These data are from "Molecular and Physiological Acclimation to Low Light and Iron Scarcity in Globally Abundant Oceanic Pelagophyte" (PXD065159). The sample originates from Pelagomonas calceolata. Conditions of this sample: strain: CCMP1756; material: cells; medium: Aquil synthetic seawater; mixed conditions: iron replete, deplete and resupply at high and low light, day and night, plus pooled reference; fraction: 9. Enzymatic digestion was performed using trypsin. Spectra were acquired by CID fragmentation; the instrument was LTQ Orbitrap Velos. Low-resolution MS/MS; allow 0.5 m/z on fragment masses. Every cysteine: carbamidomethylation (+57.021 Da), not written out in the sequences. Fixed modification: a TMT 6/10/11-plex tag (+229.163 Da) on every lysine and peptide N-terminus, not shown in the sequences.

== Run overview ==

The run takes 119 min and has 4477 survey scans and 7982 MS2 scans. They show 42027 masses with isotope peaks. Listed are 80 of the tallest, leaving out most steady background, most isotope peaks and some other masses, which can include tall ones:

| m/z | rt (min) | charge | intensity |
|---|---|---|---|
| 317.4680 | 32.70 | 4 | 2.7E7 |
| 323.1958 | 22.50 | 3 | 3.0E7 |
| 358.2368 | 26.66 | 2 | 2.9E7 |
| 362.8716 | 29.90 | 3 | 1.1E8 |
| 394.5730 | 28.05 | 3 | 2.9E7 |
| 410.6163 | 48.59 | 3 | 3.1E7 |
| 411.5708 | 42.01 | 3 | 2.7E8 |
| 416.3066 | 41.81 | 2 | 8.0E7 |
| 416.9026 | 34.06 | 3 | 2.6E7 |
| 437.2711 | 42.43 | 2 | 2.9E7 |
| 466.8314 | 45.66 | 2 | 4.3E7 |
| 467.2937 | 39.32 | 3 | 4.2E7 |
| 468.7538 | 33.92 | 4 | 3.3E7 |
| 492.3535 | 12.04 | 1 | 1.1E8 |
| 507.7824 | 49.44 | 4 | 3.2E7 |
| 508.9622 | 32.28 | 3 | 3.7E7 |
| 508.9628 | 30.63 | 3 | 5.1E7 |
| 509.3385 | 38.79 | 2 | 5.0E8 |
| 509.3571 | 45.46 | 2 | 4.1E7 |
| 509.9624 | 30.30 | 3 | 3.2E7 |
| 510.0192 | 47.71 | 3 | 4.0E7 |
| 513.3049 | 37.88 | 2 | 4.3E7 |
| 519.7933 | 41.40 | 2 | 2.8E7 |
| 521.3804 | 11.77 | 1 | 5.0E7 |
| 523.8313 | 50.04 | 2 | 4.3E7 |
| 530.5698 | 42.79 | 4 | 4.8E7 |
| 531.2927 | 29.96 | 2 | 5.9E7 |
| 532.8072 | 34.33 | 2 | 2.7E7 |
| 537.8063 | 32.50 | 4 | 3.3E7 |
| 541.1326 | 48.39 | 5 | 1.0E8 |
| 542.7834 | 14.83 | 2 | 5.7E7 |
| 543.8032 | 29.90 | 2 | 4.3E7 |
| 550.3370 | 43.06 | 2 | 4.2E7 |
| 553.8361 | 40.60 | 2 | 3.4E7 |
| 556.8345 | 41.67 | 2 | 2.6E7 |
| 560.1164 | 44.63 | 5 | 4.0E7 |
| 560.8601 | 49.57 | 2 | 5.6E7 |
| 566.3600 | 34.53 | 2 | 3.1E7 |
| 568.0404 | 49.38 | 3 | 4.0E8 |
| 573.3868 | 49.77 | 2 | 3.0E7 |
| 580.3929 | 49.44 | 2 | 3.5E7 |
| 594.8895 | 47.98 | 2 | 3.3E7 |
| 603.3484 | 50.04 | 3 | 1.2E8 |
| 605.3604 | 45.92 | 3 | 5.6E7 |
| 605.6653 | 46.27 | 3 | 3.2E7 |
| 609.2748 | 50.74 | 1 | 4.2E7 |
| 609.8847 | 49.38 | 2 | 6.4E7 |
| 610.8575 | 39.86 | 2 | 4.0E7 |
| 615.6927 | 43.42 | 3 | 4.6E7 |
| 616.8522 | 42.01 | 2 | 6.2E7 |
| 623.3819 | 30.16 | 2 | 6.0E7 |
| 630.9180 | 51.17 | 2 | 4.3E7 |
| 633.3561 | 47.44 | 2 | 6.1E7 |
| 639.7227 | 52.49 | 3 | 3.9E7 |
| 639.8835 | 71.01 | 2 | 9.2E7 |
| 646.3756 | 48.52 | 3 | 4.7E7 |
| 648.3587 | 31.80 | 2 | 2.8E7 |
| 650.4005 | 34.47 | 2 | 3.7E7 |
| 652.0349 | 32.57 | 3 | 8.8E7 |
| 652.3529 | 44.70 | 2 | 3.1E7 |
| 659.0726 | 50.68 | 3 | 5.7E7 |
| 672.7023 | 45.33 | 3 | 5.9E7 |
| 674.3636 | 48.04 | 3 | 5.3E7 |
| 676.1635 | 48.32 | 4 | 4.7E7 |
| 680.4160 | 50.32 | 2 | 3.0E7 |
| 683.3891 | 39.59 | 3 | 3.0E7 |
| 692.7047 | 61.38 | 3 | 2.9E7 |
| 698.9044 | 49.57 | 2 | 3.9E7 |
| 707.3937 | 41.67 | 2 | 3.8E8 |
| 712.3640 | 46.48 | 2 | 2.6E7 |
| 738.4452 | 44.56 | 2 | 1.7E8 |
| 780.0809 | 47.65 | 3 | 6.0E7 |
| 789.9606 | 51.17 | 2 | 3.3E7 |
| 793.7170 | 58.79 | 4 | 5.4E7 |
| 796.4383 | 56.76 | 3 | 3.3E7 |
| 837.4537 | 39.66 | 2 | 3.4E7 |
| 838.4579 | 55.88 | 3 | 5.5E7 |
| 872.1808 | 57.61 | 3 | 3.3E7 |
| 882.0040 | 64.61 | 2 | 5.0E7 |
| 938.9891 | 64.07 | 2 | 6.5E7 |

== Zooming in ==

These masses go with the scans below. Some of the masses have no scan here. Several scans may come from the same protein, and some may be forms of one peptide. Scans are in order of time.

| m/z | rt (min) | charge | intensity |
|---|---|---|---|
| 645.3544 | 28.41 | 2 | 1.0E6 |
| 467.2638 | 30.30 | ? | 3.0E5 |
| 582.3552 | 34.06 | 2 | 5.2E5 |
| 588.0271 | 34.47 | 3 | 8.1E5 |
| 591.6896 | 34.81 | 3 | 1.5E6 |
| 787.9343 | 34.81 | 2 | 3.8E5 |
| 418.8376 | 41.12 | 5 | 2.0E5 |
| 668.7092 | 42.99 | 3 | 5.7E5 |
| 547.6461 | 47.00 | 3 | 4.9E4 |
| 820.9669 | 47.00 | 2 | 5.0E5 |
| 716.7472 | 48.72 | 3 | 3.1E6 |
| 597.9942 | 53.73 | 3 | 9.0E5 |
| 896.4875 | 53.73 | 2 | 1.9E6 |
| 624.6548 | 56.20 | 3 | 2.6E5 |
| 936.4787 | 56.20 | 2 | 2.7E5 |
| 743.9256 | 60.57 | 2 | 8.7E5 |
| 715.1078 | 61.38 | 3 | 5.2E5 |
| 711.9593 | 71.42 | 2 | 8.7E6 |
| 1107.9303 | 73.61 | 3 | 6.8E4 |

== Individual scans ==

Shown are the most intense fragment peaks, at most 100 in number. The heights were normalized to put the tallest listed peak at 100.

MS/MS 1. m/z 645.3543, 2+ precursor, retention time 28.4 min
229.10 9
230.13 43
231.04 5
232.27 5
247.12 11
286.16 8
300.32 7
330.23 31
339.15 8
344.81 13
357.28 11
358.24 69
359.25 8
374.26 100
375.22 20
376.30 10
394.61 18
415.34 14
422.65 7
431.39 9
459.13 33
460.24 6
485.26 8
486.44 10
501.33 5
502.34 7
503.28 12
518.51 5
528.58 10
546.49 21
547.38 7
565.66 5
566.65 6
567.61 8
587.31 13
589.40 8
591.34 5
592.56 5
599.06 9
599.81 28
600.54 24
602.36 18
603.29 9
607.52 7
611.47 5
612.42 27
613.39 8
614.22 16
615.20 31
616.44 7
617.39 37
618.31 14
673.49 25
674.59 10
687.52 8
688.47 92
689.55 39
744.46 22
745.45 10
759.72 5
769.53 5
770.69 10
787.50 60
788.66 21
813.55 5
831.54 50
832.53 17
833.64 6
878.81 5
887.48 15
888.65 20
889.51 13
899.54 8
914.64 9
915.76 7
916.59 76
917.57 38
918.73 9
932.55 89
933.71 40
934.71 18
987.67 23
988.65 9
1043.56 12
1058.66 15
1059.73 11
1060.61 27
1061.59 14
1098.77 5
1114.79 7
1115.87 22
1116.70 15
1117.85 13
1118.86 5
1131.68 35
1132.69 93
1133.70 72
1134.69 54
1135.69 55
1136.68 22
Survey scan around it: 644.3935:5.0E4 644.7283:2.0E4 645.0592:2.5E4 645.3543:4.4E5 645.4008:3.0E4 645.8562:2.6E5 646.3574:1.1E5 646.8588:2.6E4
Annotation:
374.26,y4
503.28,y5
602.36,y6
673.49,y7
744.46,y8
831.54,y9
932.55,y10
358.24,b1
546.49,b3
617.39,b4
688.47,b5
787.50,b6
916.59,b7
987.67,b8
1058.66,b9
286.16,y3-NH3
357.28,y4-NH3
485.26,y5-H2O
813.55,y9-H2O
769.53,b6-H2O
899.54,b7-NH3
1098.77,b10-NH3
330.23,a1
431.39,a2
518.51,a3
589.40,a4
359.25,b1+i
375.22,y4+i
547.38,b3+i
603.29,y6+i
618.31,b4+i
674.59,y7+i
689.55,b5+i
745.45,y8+i
788.66,b6+i
832.53,y9+i
917.57,b7+i
933.71,y10+i
988.65,b8+i
1059.73,b9+i
Interpretation: QTSAAVEAAGR (0.99)
Protein: GRIP domain-containing protein (PCAL00307_LOCUS17633, A0A7S4A3B2)

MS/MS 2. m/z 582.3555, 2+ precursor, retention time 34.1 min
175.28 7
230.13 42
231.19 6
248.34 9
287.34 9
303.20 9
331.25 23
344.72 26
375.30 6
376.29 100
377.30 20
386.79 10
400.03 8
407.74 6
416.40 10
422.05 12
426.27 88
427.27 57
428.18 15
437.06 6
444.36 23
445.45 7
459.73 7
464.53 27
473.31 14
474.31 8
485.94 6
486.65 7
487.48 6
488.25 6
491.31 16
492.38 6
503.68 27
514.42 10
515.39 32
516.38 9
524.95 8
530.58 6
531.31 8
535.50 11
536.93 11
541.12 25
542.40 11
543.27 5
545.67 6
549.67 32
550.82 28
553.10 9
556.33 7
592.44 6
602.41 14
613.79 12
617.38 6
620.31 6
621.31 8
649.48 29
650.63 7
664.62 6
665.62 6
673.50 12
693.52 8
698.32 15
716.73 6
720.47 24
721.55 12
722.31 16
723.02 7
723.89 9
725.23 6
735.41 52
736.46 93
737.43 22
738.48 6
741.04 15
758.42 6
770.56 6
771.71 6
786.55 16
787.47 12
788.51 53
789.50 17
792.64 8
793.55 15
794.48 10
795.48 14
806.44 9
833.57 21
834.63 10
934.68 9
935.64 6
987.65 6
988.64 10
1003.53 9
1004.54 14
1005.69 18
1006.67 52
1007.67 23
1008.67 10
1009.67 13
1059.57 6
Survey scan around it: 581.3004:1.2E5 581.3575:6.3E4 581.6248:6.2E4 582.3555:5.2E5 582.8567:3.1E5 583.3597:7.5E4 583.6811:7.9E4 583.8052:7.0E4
Annotation:
376.29,y1
491.31,y2
649.48,y4
720.47,y5
833.57,y6
331.25,b1
444.36,b2
515.39,b3
602.41,b4
673.50,b5
788.51,b6
473.31,y2-H2O
426.27,b2-H2O
770.56,b6-H2O
303.20,a1
416.40,a2
377.30,y1+i
445.45,b2+i
492.38,y2+i
516.38,b3+i
650.63,y4+i
721.55,y5+i
789.50,b6+i
834.63,y6+i
Interpretation: TLASADK (0.98)
Protein: ABC1 atypical kinase-like domain-containing protein (PCAL00307_LOCUS4023, A0A7S4E483)

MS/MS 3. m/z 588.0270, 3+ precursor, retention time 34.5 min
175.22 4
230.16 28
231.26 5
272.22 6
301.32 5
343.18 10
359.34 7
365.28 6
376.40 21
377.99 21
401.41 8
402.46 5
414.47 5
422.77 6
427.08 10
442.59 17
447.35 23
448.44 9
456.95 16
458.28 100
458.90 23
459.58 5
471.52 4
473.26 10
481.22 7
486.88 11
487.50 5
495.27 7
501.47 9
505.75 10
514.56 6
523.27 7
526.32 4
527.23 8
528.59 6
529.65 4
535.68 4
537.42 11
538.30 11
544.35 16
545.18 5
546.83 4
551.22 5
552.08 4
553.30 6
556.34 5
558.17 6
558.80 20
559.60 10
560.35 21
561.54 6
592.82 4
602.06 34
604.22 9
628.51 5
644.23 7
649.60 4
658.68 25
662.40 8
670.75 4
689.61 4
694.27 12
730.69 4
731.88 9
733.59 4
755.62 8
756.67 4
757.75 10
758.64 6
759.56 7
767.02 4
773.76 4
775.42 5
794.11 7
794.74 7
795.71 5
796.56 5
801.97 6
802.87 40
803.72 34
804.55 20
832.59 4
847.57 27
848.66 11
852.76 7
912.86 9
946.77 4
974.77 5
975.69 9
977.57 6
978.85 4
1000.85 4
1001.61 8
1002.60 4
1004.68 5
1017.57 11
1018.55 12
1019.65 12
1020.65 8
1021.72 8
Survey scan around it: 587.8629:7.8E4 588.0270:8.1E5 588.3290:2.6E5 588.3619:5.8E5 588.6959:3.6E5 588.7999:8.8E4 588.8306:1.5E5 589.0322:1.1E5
Annotation:
376.40,y1
447.35,y2
560.35,y3
689.61,y4
847.57,y6
731.88,y10(2+)
301.32,b1
458.28,b5(2+)
486.88,b6(2+)
537.42,b7(2+)
602.06,b8(2+)
694.27,b10(2+)
658.68,b9(2+) or b2
448.44,y2+i
561.54,y3+i
848.66,y6+i
Interpretation: AKAADGTELAK (0.90)
Protein: GRIP domain-containing protein (PCAL00307_LOCUS17633, A0A7S4A3B2)

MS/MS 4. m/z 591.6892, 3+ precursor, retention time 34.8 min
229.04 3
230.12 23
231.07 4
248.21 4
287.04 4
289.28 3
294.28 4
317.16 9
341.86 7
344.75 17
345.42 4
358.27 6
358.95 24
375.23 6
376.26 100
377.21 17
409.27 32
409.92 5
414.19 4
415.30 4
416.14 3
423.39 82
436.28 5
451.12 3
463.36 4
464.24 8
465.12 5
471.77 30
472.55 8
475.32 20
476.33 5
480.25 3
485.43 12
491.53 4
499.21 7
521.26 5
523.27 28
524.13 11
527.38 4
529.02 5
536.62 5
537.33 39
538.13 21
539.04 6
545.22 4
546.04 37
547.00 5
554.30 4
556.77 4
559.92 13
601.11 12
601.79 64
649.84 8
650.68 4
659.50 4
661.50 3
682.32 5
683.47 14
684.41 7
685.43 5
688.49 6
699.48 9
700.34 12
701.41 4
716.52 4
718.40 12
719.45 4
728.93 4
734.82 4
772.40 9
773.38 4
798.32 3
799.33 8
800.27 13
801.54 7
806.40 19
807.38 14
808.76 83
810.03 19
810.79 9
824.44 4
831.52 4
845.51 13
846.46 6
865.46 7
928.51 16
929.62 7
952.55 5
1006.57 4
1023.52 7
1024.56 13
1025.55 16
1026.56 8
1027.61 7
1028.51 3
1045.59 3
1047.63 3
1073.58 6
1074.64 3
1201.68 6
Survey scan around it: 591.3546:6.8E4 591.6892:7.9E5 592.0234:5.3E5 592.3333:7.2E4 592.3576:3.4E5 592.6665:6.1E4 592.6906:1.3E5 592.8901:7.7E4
Annotation:
376.26,y1
475.32,y2
700.34,y4
831.52,y5
928.51,y6
716.52,b2
358.95,b2(2+)
845.51,b3
423.39,b3(2+)
471.77,b4(2+)
1073.58,b5
537.33,b5(2+)
1201.68,b6
601.79,b6(2+)
688.49,a2
699.48,b8(2+) or b2-NH3
377.21,y1+i
476.33,y2+i
701.41,y4+i
846.46,b3+i
929.62,y6+i
1074.64,b5+i
Interpretation: KEEPMQPVK (0.99)
Protein: GYF domain-containing protein (PECAL_4P20130, A0A8J2SWM6)

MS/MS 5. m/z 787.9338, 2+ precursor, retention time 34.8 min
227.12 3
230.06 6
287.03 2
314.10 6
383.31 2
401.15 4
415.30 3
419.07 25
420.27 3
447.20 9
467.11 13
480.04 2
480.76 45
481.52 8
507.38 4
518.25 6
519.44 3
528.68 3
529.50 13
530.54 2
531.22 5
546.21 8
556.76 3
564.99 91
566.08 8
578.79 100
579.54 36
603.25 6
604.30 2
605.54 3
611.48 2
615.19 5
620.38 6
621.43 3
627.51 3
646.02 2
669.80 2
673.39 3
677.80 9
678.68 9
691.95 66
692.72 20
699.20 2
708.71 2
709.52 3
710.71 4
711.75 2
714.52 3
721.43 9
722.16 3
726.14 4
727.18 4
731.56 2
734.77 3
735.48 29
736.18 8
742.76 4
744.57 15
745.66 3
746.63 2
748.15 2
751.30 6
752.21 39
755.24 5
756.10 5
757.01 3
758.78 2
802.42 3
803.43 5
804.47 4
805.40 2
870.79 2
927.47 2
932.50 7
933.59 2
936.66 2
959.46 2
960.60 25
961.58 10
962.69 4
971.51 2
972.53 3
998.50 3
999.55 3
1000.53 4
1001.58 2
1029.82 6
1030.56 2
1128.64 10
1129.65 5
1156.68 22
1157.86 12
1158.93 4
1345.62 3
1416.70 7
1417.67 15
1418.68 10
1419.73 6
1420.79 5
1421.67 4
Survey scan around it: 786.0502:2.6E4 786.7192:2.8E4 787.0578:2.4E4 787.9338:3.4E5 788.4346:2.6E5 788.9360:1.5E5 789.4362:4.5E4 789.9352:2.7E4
Annotation:
419.07,y4
972.53,y7
1128.64,y9
564.99,y9(2+)
447.20,b2
546.21,b3
603.25,b4
960.60,b5
480.76,b5(2+)
529.50,b6(2+)
1156.68,b7
578.79,b7(2+)
691.95,b9(2+)
735.48,b10(2+)
401.15,y4-H2O
420.27,y4+i
604.30,b4+i
961.58,b5+i
1129.65,y9+i
1157.86,b7+i
Interpretation: GCVGKPVPESS (0.99)
Protein: Uncharacterized protein (PCAL00307_LOCUS6622, A0A7S3ZRC3)

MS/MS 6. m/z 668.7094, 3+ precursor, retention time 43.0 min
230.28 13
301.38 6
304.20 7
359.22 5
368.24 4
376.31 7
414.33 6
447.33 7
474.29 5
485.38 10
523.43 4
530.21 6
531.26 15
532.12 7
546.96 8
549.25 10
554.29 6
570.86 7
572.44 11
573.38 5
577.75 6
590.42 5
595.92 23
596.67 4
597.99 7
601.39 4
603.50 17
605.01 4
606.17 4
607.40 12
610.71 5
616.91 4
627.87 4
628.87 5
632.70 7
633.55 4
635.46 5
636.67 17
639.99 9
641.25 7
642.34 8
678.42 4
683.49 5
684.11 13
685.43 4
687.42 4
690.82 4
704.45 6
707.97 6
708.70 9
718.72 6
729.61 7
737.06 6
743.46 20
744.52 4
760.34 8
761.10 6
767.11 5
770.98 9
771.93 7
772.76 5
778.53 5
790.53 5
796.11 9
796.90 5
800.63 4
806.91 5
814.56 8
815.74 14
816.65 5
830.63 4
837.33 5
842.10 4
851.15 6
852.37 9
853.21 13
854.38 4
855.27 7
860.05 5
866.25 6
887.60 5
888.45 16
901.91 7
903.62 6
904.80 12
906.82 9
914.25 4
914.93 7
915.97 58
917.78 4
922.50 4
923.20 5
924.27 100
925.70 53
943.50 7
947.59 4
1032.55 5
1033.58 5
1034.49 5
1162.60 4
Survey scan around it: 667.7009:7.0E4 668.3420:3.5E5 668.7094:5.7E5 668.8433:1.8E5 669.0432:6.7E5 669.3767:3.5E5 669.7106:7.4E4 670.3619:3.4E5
Annotation:
304.20,y2
590.42,y6
704.45,y7
595.92,y9(2+)
796.11,y13(2+)
852.37,y14(2+)
414.33,b2
485.38,b3
572.44,b4
685.43,b5
814.56,b6
943.50,b7
743.46,b10(2+)
815.74,b12(2+)
915.97,b14(2+)
531.26,y8(2+) or y13(3+)
573.38,b4+i
Interpretation: ALASLEEKNAGSAER (0.99)
Protein: PA domain-containing protein (PECAL_2P22660, A0A8J2SEN6)

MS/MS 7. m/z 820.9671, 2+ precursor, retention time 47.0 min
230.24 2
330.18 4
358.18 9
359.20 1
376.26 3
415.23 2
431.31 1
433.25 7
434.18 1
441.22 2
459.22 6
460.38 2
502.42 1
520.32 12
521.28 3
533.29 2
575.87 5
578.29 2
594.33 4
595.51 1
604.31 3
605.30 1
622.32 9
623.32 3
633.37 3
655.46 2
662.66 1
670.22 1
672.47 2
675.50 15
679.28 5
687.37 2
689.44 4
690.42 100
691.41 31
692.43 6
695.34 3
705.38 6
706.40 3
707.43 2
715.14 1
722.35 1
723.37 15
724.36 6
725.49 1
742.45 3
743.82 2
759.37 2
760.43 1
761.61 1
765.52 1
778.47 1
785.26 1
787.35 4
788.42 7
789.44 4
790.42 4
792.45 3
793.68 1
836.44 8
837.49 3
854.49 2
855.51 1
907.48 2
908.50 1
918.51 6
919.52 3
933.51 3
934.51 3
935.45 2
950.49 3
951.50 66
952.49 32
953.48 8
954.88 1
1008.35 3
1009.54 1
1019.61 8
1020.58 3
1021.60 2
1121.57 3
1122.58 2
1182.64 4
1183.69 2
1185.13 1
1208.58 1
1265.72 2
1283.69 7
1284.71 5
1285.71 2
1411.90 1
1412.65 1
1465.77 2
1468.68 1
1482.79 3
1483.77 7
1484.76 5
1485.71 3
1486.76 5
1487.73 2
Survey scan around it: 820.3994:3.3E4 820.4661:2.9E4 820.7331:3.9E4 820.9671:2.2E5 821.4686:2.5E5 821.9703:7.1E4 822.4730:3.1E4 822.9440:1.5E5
Annotation:
376.26,y1
433.25,y2
520.32,y3
633.37,y4
690.42,y5
918.51,y7
1019.61,y8
1182.64,y9
1283.69,y10
358.18,b1
459.22,b2
622.32,b3
723.37,b4
836.44,b5
951.50,b6
1008.35,b7
1121.57,b8
415.23,y2-H2O
787.35,y6-H2O
788.42,y6-NH3
604.31,b3-H2O
705.38,b4-H2O
933.51,b6-H2O
934.51,b6-NH3
330.18,a1
594.33,a3
695.34,a4
434.18,y2+i
460.38,b2+i
521.28,y3+i
623.32,b3+i
691.41,y5+i
724.36,b4+i
789.44,y6-NH3+i
837.49,b5+i
919.52,y7+i
935.45,b6-NH3+i
952.49,b6+i
1009.54,b7+i
1020.58,y8+i
1122.58,b8+i
1183.69,y9+i
1284.71,y10+i
Interpretation: QTYTLDGISGK (0.99)
Protein: Oxygen-evolving enhancer protein (PCAL00307_LOCUS11208, A0A7S3ZVY1)

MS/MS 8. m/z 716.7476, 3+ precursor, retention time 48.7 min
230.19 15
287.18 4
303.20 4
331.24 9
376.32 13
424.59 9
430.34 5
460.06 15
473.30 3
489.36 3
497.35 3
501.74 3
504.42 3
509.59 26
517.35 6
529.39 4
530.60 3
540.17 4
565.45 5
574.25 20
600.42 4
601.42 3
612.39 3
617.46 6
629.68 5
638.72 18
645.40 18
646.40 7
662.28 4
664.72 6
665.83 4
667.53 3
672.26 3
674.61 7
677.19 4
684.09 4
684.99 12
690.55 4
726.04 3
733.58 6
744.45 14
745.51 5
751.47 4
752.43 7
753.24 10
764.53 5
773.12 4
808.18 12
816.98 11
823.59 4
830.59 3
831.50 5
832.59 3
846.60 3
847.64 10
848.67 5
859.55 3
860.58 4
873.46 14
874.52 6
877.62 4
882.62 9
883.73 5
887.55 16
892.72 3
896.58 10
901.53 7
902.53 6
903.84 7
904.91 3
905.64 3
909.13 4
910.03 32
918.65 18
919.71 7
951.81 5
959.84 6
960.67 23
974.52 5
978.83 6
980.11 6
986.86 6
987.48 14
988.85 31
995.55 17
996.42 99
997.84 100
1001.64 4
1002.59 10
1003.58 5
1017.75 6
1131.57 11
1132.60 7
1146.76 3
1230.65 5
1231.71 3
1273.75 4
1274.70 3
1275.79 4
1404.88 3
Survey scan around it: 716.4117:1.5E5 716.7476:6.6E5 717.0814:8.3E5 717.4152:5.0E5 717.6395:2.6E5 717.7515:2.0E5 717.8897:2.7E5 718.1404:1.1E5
Annotation:
376.32,y1
733.58,y2
847.64,y3
424.59,y3(2+)
918.65,y4
460.06,y4(2+)
1017.75,y5
509.59,y5(2+)
1146.76,y6
574.25,y6(2+)
1275.79,y7
638.72,y7(2+)
1404.88,y8
752.43,y9(2+)
331.24,b1
517.35,b2
645.40,b3
744.45,b4
873.46,b5
1002.59,b6
1131.57,b7
1230.65,b8
830.59,y3-NH3
489.36,a2
617.46,a3
646.40,b3+i
745.51,b4+i
848.67,y3+i
874.52,b5+i
919.71,y4+i
1003.58,b6+i
1132.60,b7+i
1231.71,b8+i
Interpretation: TWQVEEEVANKK (0.99)
Protein: Oxygen-evolving enhancer protein (PCAL00307_LOCUS11208, A0A7S3ZVY1)

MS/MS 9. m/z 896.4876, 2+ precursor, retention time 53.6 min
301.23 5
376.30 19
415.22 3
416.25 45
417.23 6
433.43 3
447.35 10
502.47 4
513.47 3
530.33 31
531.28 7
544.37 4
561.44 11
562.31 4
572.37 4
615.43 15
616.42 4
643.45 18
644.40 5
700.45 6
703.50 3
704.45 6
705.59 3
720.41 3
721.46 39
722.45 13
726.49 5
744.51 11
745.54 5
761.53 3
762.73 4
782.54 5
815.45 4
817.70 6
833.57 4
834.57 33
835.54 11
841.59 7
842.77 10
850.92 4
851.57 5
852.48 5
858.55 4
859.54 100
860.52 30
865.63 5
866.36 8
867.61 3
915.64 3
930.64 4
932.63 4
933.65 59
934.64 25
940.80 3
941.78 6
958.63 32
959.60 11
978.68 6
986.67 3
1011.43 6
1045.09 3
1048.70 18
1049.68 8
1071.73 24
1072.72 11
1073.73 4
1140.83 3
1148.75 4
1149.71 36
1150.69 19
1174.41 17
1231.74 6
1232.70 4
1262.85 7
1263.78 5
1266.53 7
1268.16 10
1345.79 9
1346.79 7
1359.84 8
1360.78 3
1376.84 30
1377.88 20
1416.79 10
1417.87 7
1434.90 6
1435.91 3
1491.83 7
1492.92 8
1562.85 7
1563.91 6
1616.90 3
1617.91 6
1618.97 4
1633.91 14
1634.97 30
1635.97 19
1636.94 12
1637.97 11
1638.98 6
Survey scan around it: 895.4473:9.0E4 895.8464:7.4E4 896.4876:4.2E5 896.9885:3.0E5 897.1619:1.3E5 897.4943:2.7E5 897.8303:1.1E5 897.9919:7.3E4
Annotation:
376.30,y1
447.35,y2
561.44,y3
721.46,y4
834.57,y5
933.65,y6
1048.70,y7
1149.71,y8
1262.85,y9
1376.84,y10
1491.83,y11
301.23,b1
416.25,b2
530.33,b3
643.45,b4
744.51,b5
859.54,b6
958.63,b7
1071.73,b8
1231.74,b9
1345.79,b10
1416.79,b11
544.37,y3-NH3
703.50,y4-H2O
704.45,y4-NH3
915.64,y6-H2O
1359.84,y10-NH3
513.47,b3-NH3
726.49,b5-H2O
841.59,b6-H2O
502.47,a3
615.43,a4
930.64,a7
417.23,b2+i
531.28,b3+i
562.31,y3+i
644.40,b4+i
705.59,y4-NH3+i
722.45,y4+i
745.54,b5+i
835.54,y5+i
860.52,b6+i
934.64,y6+i
959.60,b7+i
1049.68,y7+i
1072.72,b8+i
1150.69,y8+i
1232.70,b9+i
1263.78,y9+i
1346.79,b10+i
1360.78,y10-NH3+i
1377.88,y10+i
1417.87,b11+i
1492.92,y11+i
Interpretation: ADNITDVICNAK (0.99)
Protein: Gfo/Idh/MocA-like oxidoreductase N-terminal domain-containing protein (PCAL00307_LOCUS3702, A0A7S3ZMT5)

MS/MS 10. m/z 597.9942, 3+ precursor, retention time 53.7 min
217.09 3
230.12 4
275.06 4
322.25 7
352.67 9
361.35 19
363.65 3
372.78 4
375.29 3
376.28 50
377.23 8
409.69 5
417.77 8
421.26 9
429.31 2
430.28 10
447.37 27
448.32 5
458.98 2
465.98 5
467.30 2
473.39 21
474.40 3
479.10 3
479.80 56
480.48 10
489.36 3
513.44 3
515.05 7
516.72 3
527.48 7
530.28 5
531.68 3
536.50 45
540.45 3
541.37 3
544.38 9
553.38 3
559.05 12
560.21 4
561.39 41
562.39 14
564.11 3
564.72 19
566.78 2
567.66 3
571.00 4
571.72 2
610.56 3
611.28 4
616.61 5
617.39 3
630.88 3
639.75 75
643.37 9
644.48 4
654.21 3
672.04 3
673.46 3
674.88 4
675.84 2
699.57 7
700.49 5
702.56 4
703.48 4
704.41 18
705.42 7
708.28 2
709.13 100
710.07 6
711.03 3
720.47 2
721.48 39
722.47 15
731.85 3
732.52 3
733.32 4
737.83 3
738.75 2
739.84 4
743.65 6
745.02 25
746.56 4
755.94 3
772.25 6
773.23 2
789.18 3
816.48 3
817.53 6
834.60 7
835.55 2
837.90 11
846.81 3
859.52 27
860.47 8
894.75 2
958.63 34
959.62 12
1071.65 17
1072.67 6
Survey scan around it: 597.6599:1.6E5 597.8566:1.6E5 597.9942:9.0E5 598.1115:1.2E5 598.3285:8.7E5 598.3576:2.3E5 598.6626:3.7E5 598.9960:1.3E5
The same neutral mass as scan 9, at another charge and at about the same time. Shared peaks include that scan's b6, b7, b8, y1, y2, y3, y4 and y5.
Annotation:
376.28,y1
447.37,y2
561.39,y3
721.48,y4
361.35,y4(2+)
834.60,y5
417.77,y5(2+)
467.30,y6(2+)
530.28,b3
643.37,b4
859.52,b6
430.28,b6(2+)
958.63,b7
479.80,b7(2+)
1071.65,b8
536.50,b8(2+)
709.13,b11(2+)
429.31,y2-H2O
544.38,y3-NH3
704.41,y4-NH3
816.48,y5-H2O
817.53,y5-NH3
421.26,b6-H2O(2+)
377.23,y1+i
448.32,y2+i
562.39,y3+i
644.48,b4+i
705.42,y4-NH3+i
722.47,y4+i
835.55,y5+i
860.47,b6+i
959.62,b7+i
1072.67,b8+i
Interpretation: ADNITDVICNAK (0.99)
Protein: Gfo/Idh/MocA-like oxidoreductase N-terminal domain-containing protein (PCAL00307_LOCUS3702, A0A7S3ZMT5)

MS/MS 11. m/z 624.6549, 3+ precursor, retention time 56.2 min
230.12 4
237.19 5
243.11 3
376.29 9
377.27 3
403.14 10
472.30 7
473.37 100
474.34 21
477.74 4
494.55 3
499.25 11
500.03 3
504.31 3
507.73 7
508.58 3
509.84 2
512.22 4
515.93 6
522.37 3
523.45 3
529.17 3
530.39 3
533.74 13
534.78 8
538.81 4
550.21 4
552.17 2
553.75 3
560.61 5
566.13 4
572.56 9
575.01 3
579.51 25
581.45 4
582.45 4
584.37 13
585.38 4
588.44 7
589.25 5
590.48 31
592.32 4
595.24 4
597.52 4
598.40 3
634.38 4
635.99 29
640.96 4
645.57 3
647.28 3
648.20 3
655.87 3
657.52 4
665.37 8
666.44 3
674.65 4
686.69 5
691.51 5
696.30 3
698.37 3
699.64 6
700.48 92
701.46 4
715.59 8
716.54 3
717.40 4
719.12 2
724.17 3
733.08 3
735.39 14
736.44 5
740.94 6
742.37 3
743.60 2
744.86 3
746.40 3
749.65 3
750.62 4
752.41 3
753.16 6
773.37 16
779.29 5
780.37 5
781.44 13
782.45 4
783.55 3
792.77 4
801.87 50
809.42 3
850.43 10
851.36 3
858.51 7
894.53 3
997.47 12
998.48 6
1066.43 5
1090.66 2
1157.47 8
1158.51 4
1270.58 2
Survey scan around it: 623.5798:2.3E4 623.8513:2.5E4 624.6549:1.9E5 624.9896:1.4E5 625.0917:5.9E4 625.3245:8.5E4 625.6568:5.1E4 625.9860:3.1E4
Annotation:
376.29,y1
473.37,y2
735.39,b4
850.43,b5
997.47,b6
499.25,b6(2+)
1157.47,b7
579.51,b7(2+)
1270.58,b8
635.99,b8(2+)
700.48,b9(2+)
584.37,y3-H2O
717.40,b4-H2O
474.34,y2+i
736.44,b4+i
851.36,b5+i
998.48,b6+i
1158.51,b7+i
Interpretation: M(+15.99)QMVDFCLEPK (0.85); or MQM(+15.99)VDFCLEPK (0.10)
Protein: Oxygen-evolving enhancer protein (PCAL00307_LOCUS11208, A0A7S3ZVY1)

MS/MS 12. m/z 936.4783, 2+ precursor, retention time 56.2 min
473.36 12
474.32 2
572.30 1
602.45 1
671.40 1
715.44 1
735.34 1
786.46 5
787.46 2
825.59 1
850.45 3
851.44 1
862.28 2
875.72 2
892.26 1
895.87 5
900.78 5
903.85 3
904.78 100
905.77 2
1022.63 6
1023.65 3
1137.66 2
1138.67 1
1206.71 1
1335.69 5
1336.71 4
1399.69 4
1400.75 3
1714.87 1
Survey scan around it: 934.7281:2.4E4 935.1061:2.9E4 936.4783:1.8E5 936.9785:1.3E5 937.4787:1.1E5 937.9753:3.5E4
Annotation:
473.36,y2
602.45,y3
715.44,y4
1022.63,y6
1137.66,y7
850.45,b5
1399.69,b9
474.32,y2+i
851.44,b5+i
1023.65,y6+i
1138.67,y7+i
1400.75,b9+i
Interpretation: M(+15.99)QMVDFCLEPK (0.60); or MQM(+15.99)VDFCLEPK (0.30)
Protein: Oxygen-evolving enhancer protein (PCAL00307_LOCUS11208, A0A7S3ZVY1)

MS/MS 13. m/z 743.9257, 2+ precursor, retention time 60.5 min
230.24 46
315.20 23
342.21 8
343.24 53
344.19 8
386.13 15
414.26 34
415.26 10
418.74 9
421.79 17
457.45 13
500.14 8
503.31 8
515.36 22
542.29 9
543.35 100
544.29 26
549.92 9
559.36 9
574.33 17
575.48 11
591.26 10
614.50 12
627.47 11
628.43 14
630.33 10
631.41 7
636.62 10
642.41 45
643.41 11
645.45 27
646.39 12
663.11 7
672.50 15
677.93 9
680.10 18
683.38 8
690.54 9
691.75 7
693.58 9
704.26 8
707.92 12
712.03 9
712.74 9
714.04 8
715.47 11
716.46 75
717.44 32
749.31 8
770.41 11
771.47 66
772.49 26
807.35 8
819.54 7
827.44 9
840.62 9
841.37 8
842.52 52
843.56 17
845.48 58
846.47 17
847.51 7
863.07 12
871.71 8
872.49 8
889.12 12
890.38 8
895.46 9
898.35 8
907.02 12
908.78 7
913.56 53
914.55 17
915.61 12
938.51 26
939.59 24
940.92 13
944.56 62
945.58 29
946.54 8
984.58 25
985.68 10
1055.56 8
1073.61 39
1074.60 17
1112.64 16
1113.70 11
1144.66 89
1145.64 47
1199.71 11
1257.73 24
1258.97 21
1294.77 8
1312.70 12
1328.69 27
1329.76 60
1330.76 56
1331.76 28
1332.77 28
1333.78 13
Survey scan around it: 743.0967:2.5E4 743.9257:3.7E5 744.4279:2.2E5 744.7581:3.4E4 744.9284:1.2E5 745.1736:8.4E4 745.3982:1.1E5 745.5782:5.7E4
Annotation:
503.31,y4
574.33,y5
645.45,y6
716.46,y7
845.48,y8
944.56,y9
1073.61,y10
1144.66,y11
343.24,b1
414.26,b2
543.35,b3
642.41,b4
771.47,b5
842.52,b6
913.56,b7
984.58,b8
1112.64,b9
1199.71,b10
1312.70,b11
827.44,y8-H2O
1055.56,y10-H2O
895.46,b7-H2O
1294.77,b11-H2O
315.20,a1
515.36,a3
614.50,a4
415.26,b2+i
544.29,b3+i
643.41,b4+i
646.39,y6+i
717.44,y7+i
772.49,b5+i
843.56,b6+i
846.47,y8+i
914.55,b7+i
945.58,y9+i
985.68,b8+i
1074.60,y10+i
1113.70,b9+i
1145.64,y11+i
Interpretation: LAEVEAAAQSLR (0.99)
Protein: GRIP domain-containing protein (PCAL00307_LOCUS17633, A0A7S4A3B2)

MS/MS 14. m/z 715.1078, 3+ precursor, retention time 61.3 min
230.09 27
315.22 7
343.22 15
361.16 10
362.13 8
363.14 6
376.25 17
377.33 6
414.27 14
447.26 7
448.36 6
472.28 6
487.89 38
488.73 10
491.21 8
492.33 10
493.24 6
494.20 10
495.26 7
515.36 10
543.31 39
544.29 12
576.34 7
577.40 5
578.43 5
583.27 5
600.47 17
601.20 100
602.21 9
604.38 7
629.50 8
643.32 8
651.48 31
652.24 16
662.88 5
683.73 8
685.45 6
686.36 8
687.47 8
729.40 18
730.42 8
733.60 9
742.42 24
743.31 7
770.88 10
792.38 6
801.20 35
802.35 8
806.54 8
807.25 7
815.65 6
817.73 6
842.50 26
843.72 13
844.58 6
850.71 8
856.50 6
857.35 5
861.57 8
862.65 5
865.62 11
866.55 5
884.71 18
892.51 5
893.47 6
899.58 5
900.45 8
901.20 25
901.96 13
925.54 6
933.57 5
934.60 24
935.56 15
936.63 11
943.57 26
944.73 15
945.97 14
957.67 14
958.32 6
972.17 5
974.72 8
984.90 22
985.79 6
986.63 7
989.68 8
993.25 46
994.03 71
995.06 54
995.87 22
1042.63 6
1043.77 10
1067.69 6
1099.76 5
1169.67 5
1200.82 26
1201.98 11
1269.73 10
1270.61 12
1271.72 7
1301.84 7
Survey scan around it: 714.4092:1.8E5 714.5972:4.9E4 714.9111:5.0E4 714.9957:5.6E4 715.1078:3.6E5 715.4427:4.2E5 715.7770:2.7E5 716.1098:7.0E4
Annotation:
376.25,y1
733.60,y2
861.57,y3
974.72,y4
487.89,y4(2+)
1200.82,y6
1301.84,y7
651.48,y7(2+)
801.20,y9(2+)
865.62,y10(2+)
901.20,y11(2+)
343.22,b1
414.27,b2
543.31,b3
729.40,b4
842.50,b5
943.57,b6
1169.67,b8
884.71,b11(2+)
957.67,y4-NH3
925.54,b6-H2O
576.34,b8-H2O(2+)
315.22,a1
515.36,a3
601.20,y6(2+) or y11(3+)
377.33,y1+i
544.29,b3+i
730.42,b4+i
862.65,y3+i
944.73,b6+i
1201.98,y6+i
Interpretation: LAEWLTPELQKK (0.99)
Protein: Gfo/Idh/MocA-like oxidoreductase N-terminal domain-containing protein (PCAL00307_LOCUS3702, A0A7S3ZMT5)

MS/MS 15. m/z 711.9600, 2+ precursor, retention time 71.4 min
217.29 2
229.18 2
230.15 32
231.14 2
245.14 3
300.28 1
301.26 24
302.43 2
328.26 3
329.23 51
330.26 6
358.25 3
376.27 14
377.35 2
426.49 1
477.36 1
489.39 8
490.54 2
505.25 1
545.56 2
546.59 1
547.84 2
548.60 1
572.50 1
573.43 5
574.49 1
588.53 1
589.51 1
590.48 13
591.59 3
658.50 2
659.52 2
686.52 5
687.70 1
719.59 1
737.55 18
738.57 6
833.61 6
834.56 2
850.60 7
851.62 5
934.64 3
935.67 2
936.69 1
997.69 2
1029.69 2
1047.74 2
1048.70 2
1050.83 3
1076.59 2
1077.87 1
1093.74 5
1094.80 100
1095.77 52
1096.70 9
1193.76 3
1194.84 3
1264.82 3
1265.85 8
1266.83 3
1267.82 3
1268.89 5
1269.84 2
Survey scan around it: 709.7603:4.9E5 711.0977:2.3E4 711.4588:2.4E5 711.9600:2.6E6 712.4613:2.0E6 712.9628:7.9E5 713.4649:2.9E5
Annotation:
376.27,y1
489.39,y2
590.48,y3
737.55,y4
850.60,y5
997.69,y6
1094.80,y7
547.84,y7(2+)
329.23,b1
686.52,b4
934.64,b6
1047.74,b7
358.25,y1-H2O
301.26,a1
377.35,y1+i
490.54,y2+i
591.59,y3+i
687.70,b4+i
738.57,y4+i
851.62,y5+i
1095.77,y7+i
Interpretation: VPFLFTIK (0.99)
Protein: Oxygen-evolving enhancer protein (PCAL00307_LOCUS11208, A0A7S3ZVY1)

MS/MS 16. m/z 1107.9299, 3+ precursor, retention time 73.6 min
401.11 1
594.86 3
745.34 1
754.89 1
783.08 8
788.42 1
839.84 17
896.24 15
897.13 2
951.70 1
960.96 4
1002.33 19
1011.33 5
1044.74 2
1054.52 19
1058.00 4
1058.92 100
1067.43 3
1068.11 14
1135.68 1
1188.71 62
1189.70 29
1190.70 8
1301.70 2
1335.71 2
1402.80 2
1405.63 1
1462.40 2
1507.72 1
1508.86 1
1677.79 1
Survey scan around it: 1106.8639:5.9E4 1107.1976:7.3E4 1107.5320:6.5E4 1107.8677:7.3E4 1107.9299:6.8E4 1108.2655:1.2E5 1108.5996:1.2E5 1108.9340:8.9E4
Annotation:
1188.71,y12
594.86,y12(2+)
1301.70,y13
1402.80,y14
1058.92,y21(2+)
1335.71,b10
1507.72,b12
783.08,b13(2+)
1677.79,b14
839.84,b14(2+)
896.24,b15(2+)
960.96,b16(2+)
1011.33,b17(2+)
1067.43,b18(2+)
1002.33,b17-H2O(2+)
1189.70,y12+i
Interpretation: LGYTDDQIAETAGLLETIPPPAAVAALPER (0.90)
Protein: Uncharacterized protein (PCAL00307_LOCUS3155, A0A7S3ZMI2)

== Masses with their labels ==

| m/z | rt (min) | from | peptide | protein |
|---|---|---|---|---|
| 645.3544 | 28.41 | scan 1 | QTSAAVEAAGR | GRIP domain-containing protein (A0A7S4A3B2) |
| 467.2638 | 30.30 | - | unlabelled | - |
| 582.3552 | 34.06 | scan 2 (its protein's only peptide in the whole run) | TLASADK | ABC1 atypical kinase-like domain-containing protein (A0A7S4E483) (rests on one peptide) |
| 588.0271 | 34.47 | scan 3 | AKAADGTELAK | GRIP domain-containing protein (A0A7S4A3B2) |
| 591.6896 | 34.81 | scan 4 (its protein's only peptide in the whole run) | KEEPMQPVK | GYF domain-containing protein (A0A8J2SWM6) (rests on one peptide) |
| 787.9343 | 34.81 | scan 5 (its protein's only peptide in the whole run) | GCVGKPVPESS | Uncharacterized protein (A0A7S3ZRC3) (rests on one peptide) |
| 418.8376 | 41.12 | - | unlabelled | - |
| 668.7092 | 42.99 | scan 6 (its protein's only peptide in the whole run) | ALASLEEKNAGSAER | PA domain-containing protein (A0A8J2SEN6) (rests on one peptide) |
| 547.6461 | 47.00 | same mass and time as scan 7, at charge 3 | QTYTLDGISGK | Oxygen-evolving enhancer protein (A0A7S3ZVY1) |
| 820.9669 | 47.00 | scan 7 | QTYTLDGISGK | Oxygen-evolving enhancer protein (A0A7S3ZVY1) |
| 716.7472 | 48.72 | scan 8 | TWQVEEEVANKK | Oxygen-evolving enhancer protein (A0A7S3ZVY1) |
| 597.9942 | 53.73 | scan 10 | ADNITDVICNAK | Gfo/Idh/MocA-like oxidoreductase N-terminal domain-containing protein (A0A7S3ZMT5) |
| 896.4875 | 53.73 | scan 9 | ADNITDVICNAK | Gfo/Idh/MocA-like oxidoreductase N-terminal domain-containing protein (A0A7S3ZMT5) |
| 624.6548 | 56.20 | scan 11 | M(+15.99)QMVDFCLEPK (site uncertain) | Oxygen-evolving enhancer protein (A0A7S3ZVY1) |
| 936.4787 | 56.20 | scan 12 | M(+15.99)QMVDFCLEPK (site uncertain) | Oxygen-evolving enhancer protein (A0A7S3ZVY1) |
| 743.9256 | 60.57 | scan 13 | LAEVEAAAQSLR | GRIP domain-containing protein (A0A7S4A3B2) |
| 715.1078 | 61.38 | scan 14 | LAEWLTPELQKK | Gfo/Idh/MocA-like oxidoreductase N-terminal domain-containing protein (A0A7S3ZMT5) |
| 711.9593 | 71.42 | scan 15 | VPFLFTIK | Oxygen-evolving enhancer protein (A0A7S3ZVY1) |
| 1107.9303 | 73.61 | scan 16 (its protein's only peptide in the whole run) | LGYTDDQIAETAGLLETIPPPAAVAALPER | Uncharacterized protein (A0A7S3ZMI2) (rests on one peptide) |

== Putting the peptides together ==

- Scans 1, 3 and 13: 3 peptides of GRIP domain-containing protein (PCAL00307_LOCUS17633, A0A7S4A3B2). These scans cover residues 404-414, 921-931 and 943-954 of its 1053 residues.
- Scans 7, 8, 11, 12 and 15: 4 peptides of Oxygen-evolving enhancer protein (PCAL00307_LOCUS11208, A0A7S3ZVY1). These scans cover residues 114-136, 152-162 and 192-199 of its 325 residues.
- Scans 9, 10 and 14: 2 peptides of Gfo/Idh/MocA-like oxidoreductase N-terminal domain-containing protein (PCAL00307_LOCUS3702, A0A7S3ZMT5). These scans cover residues 225-236 and 362-373 of its 376 residues.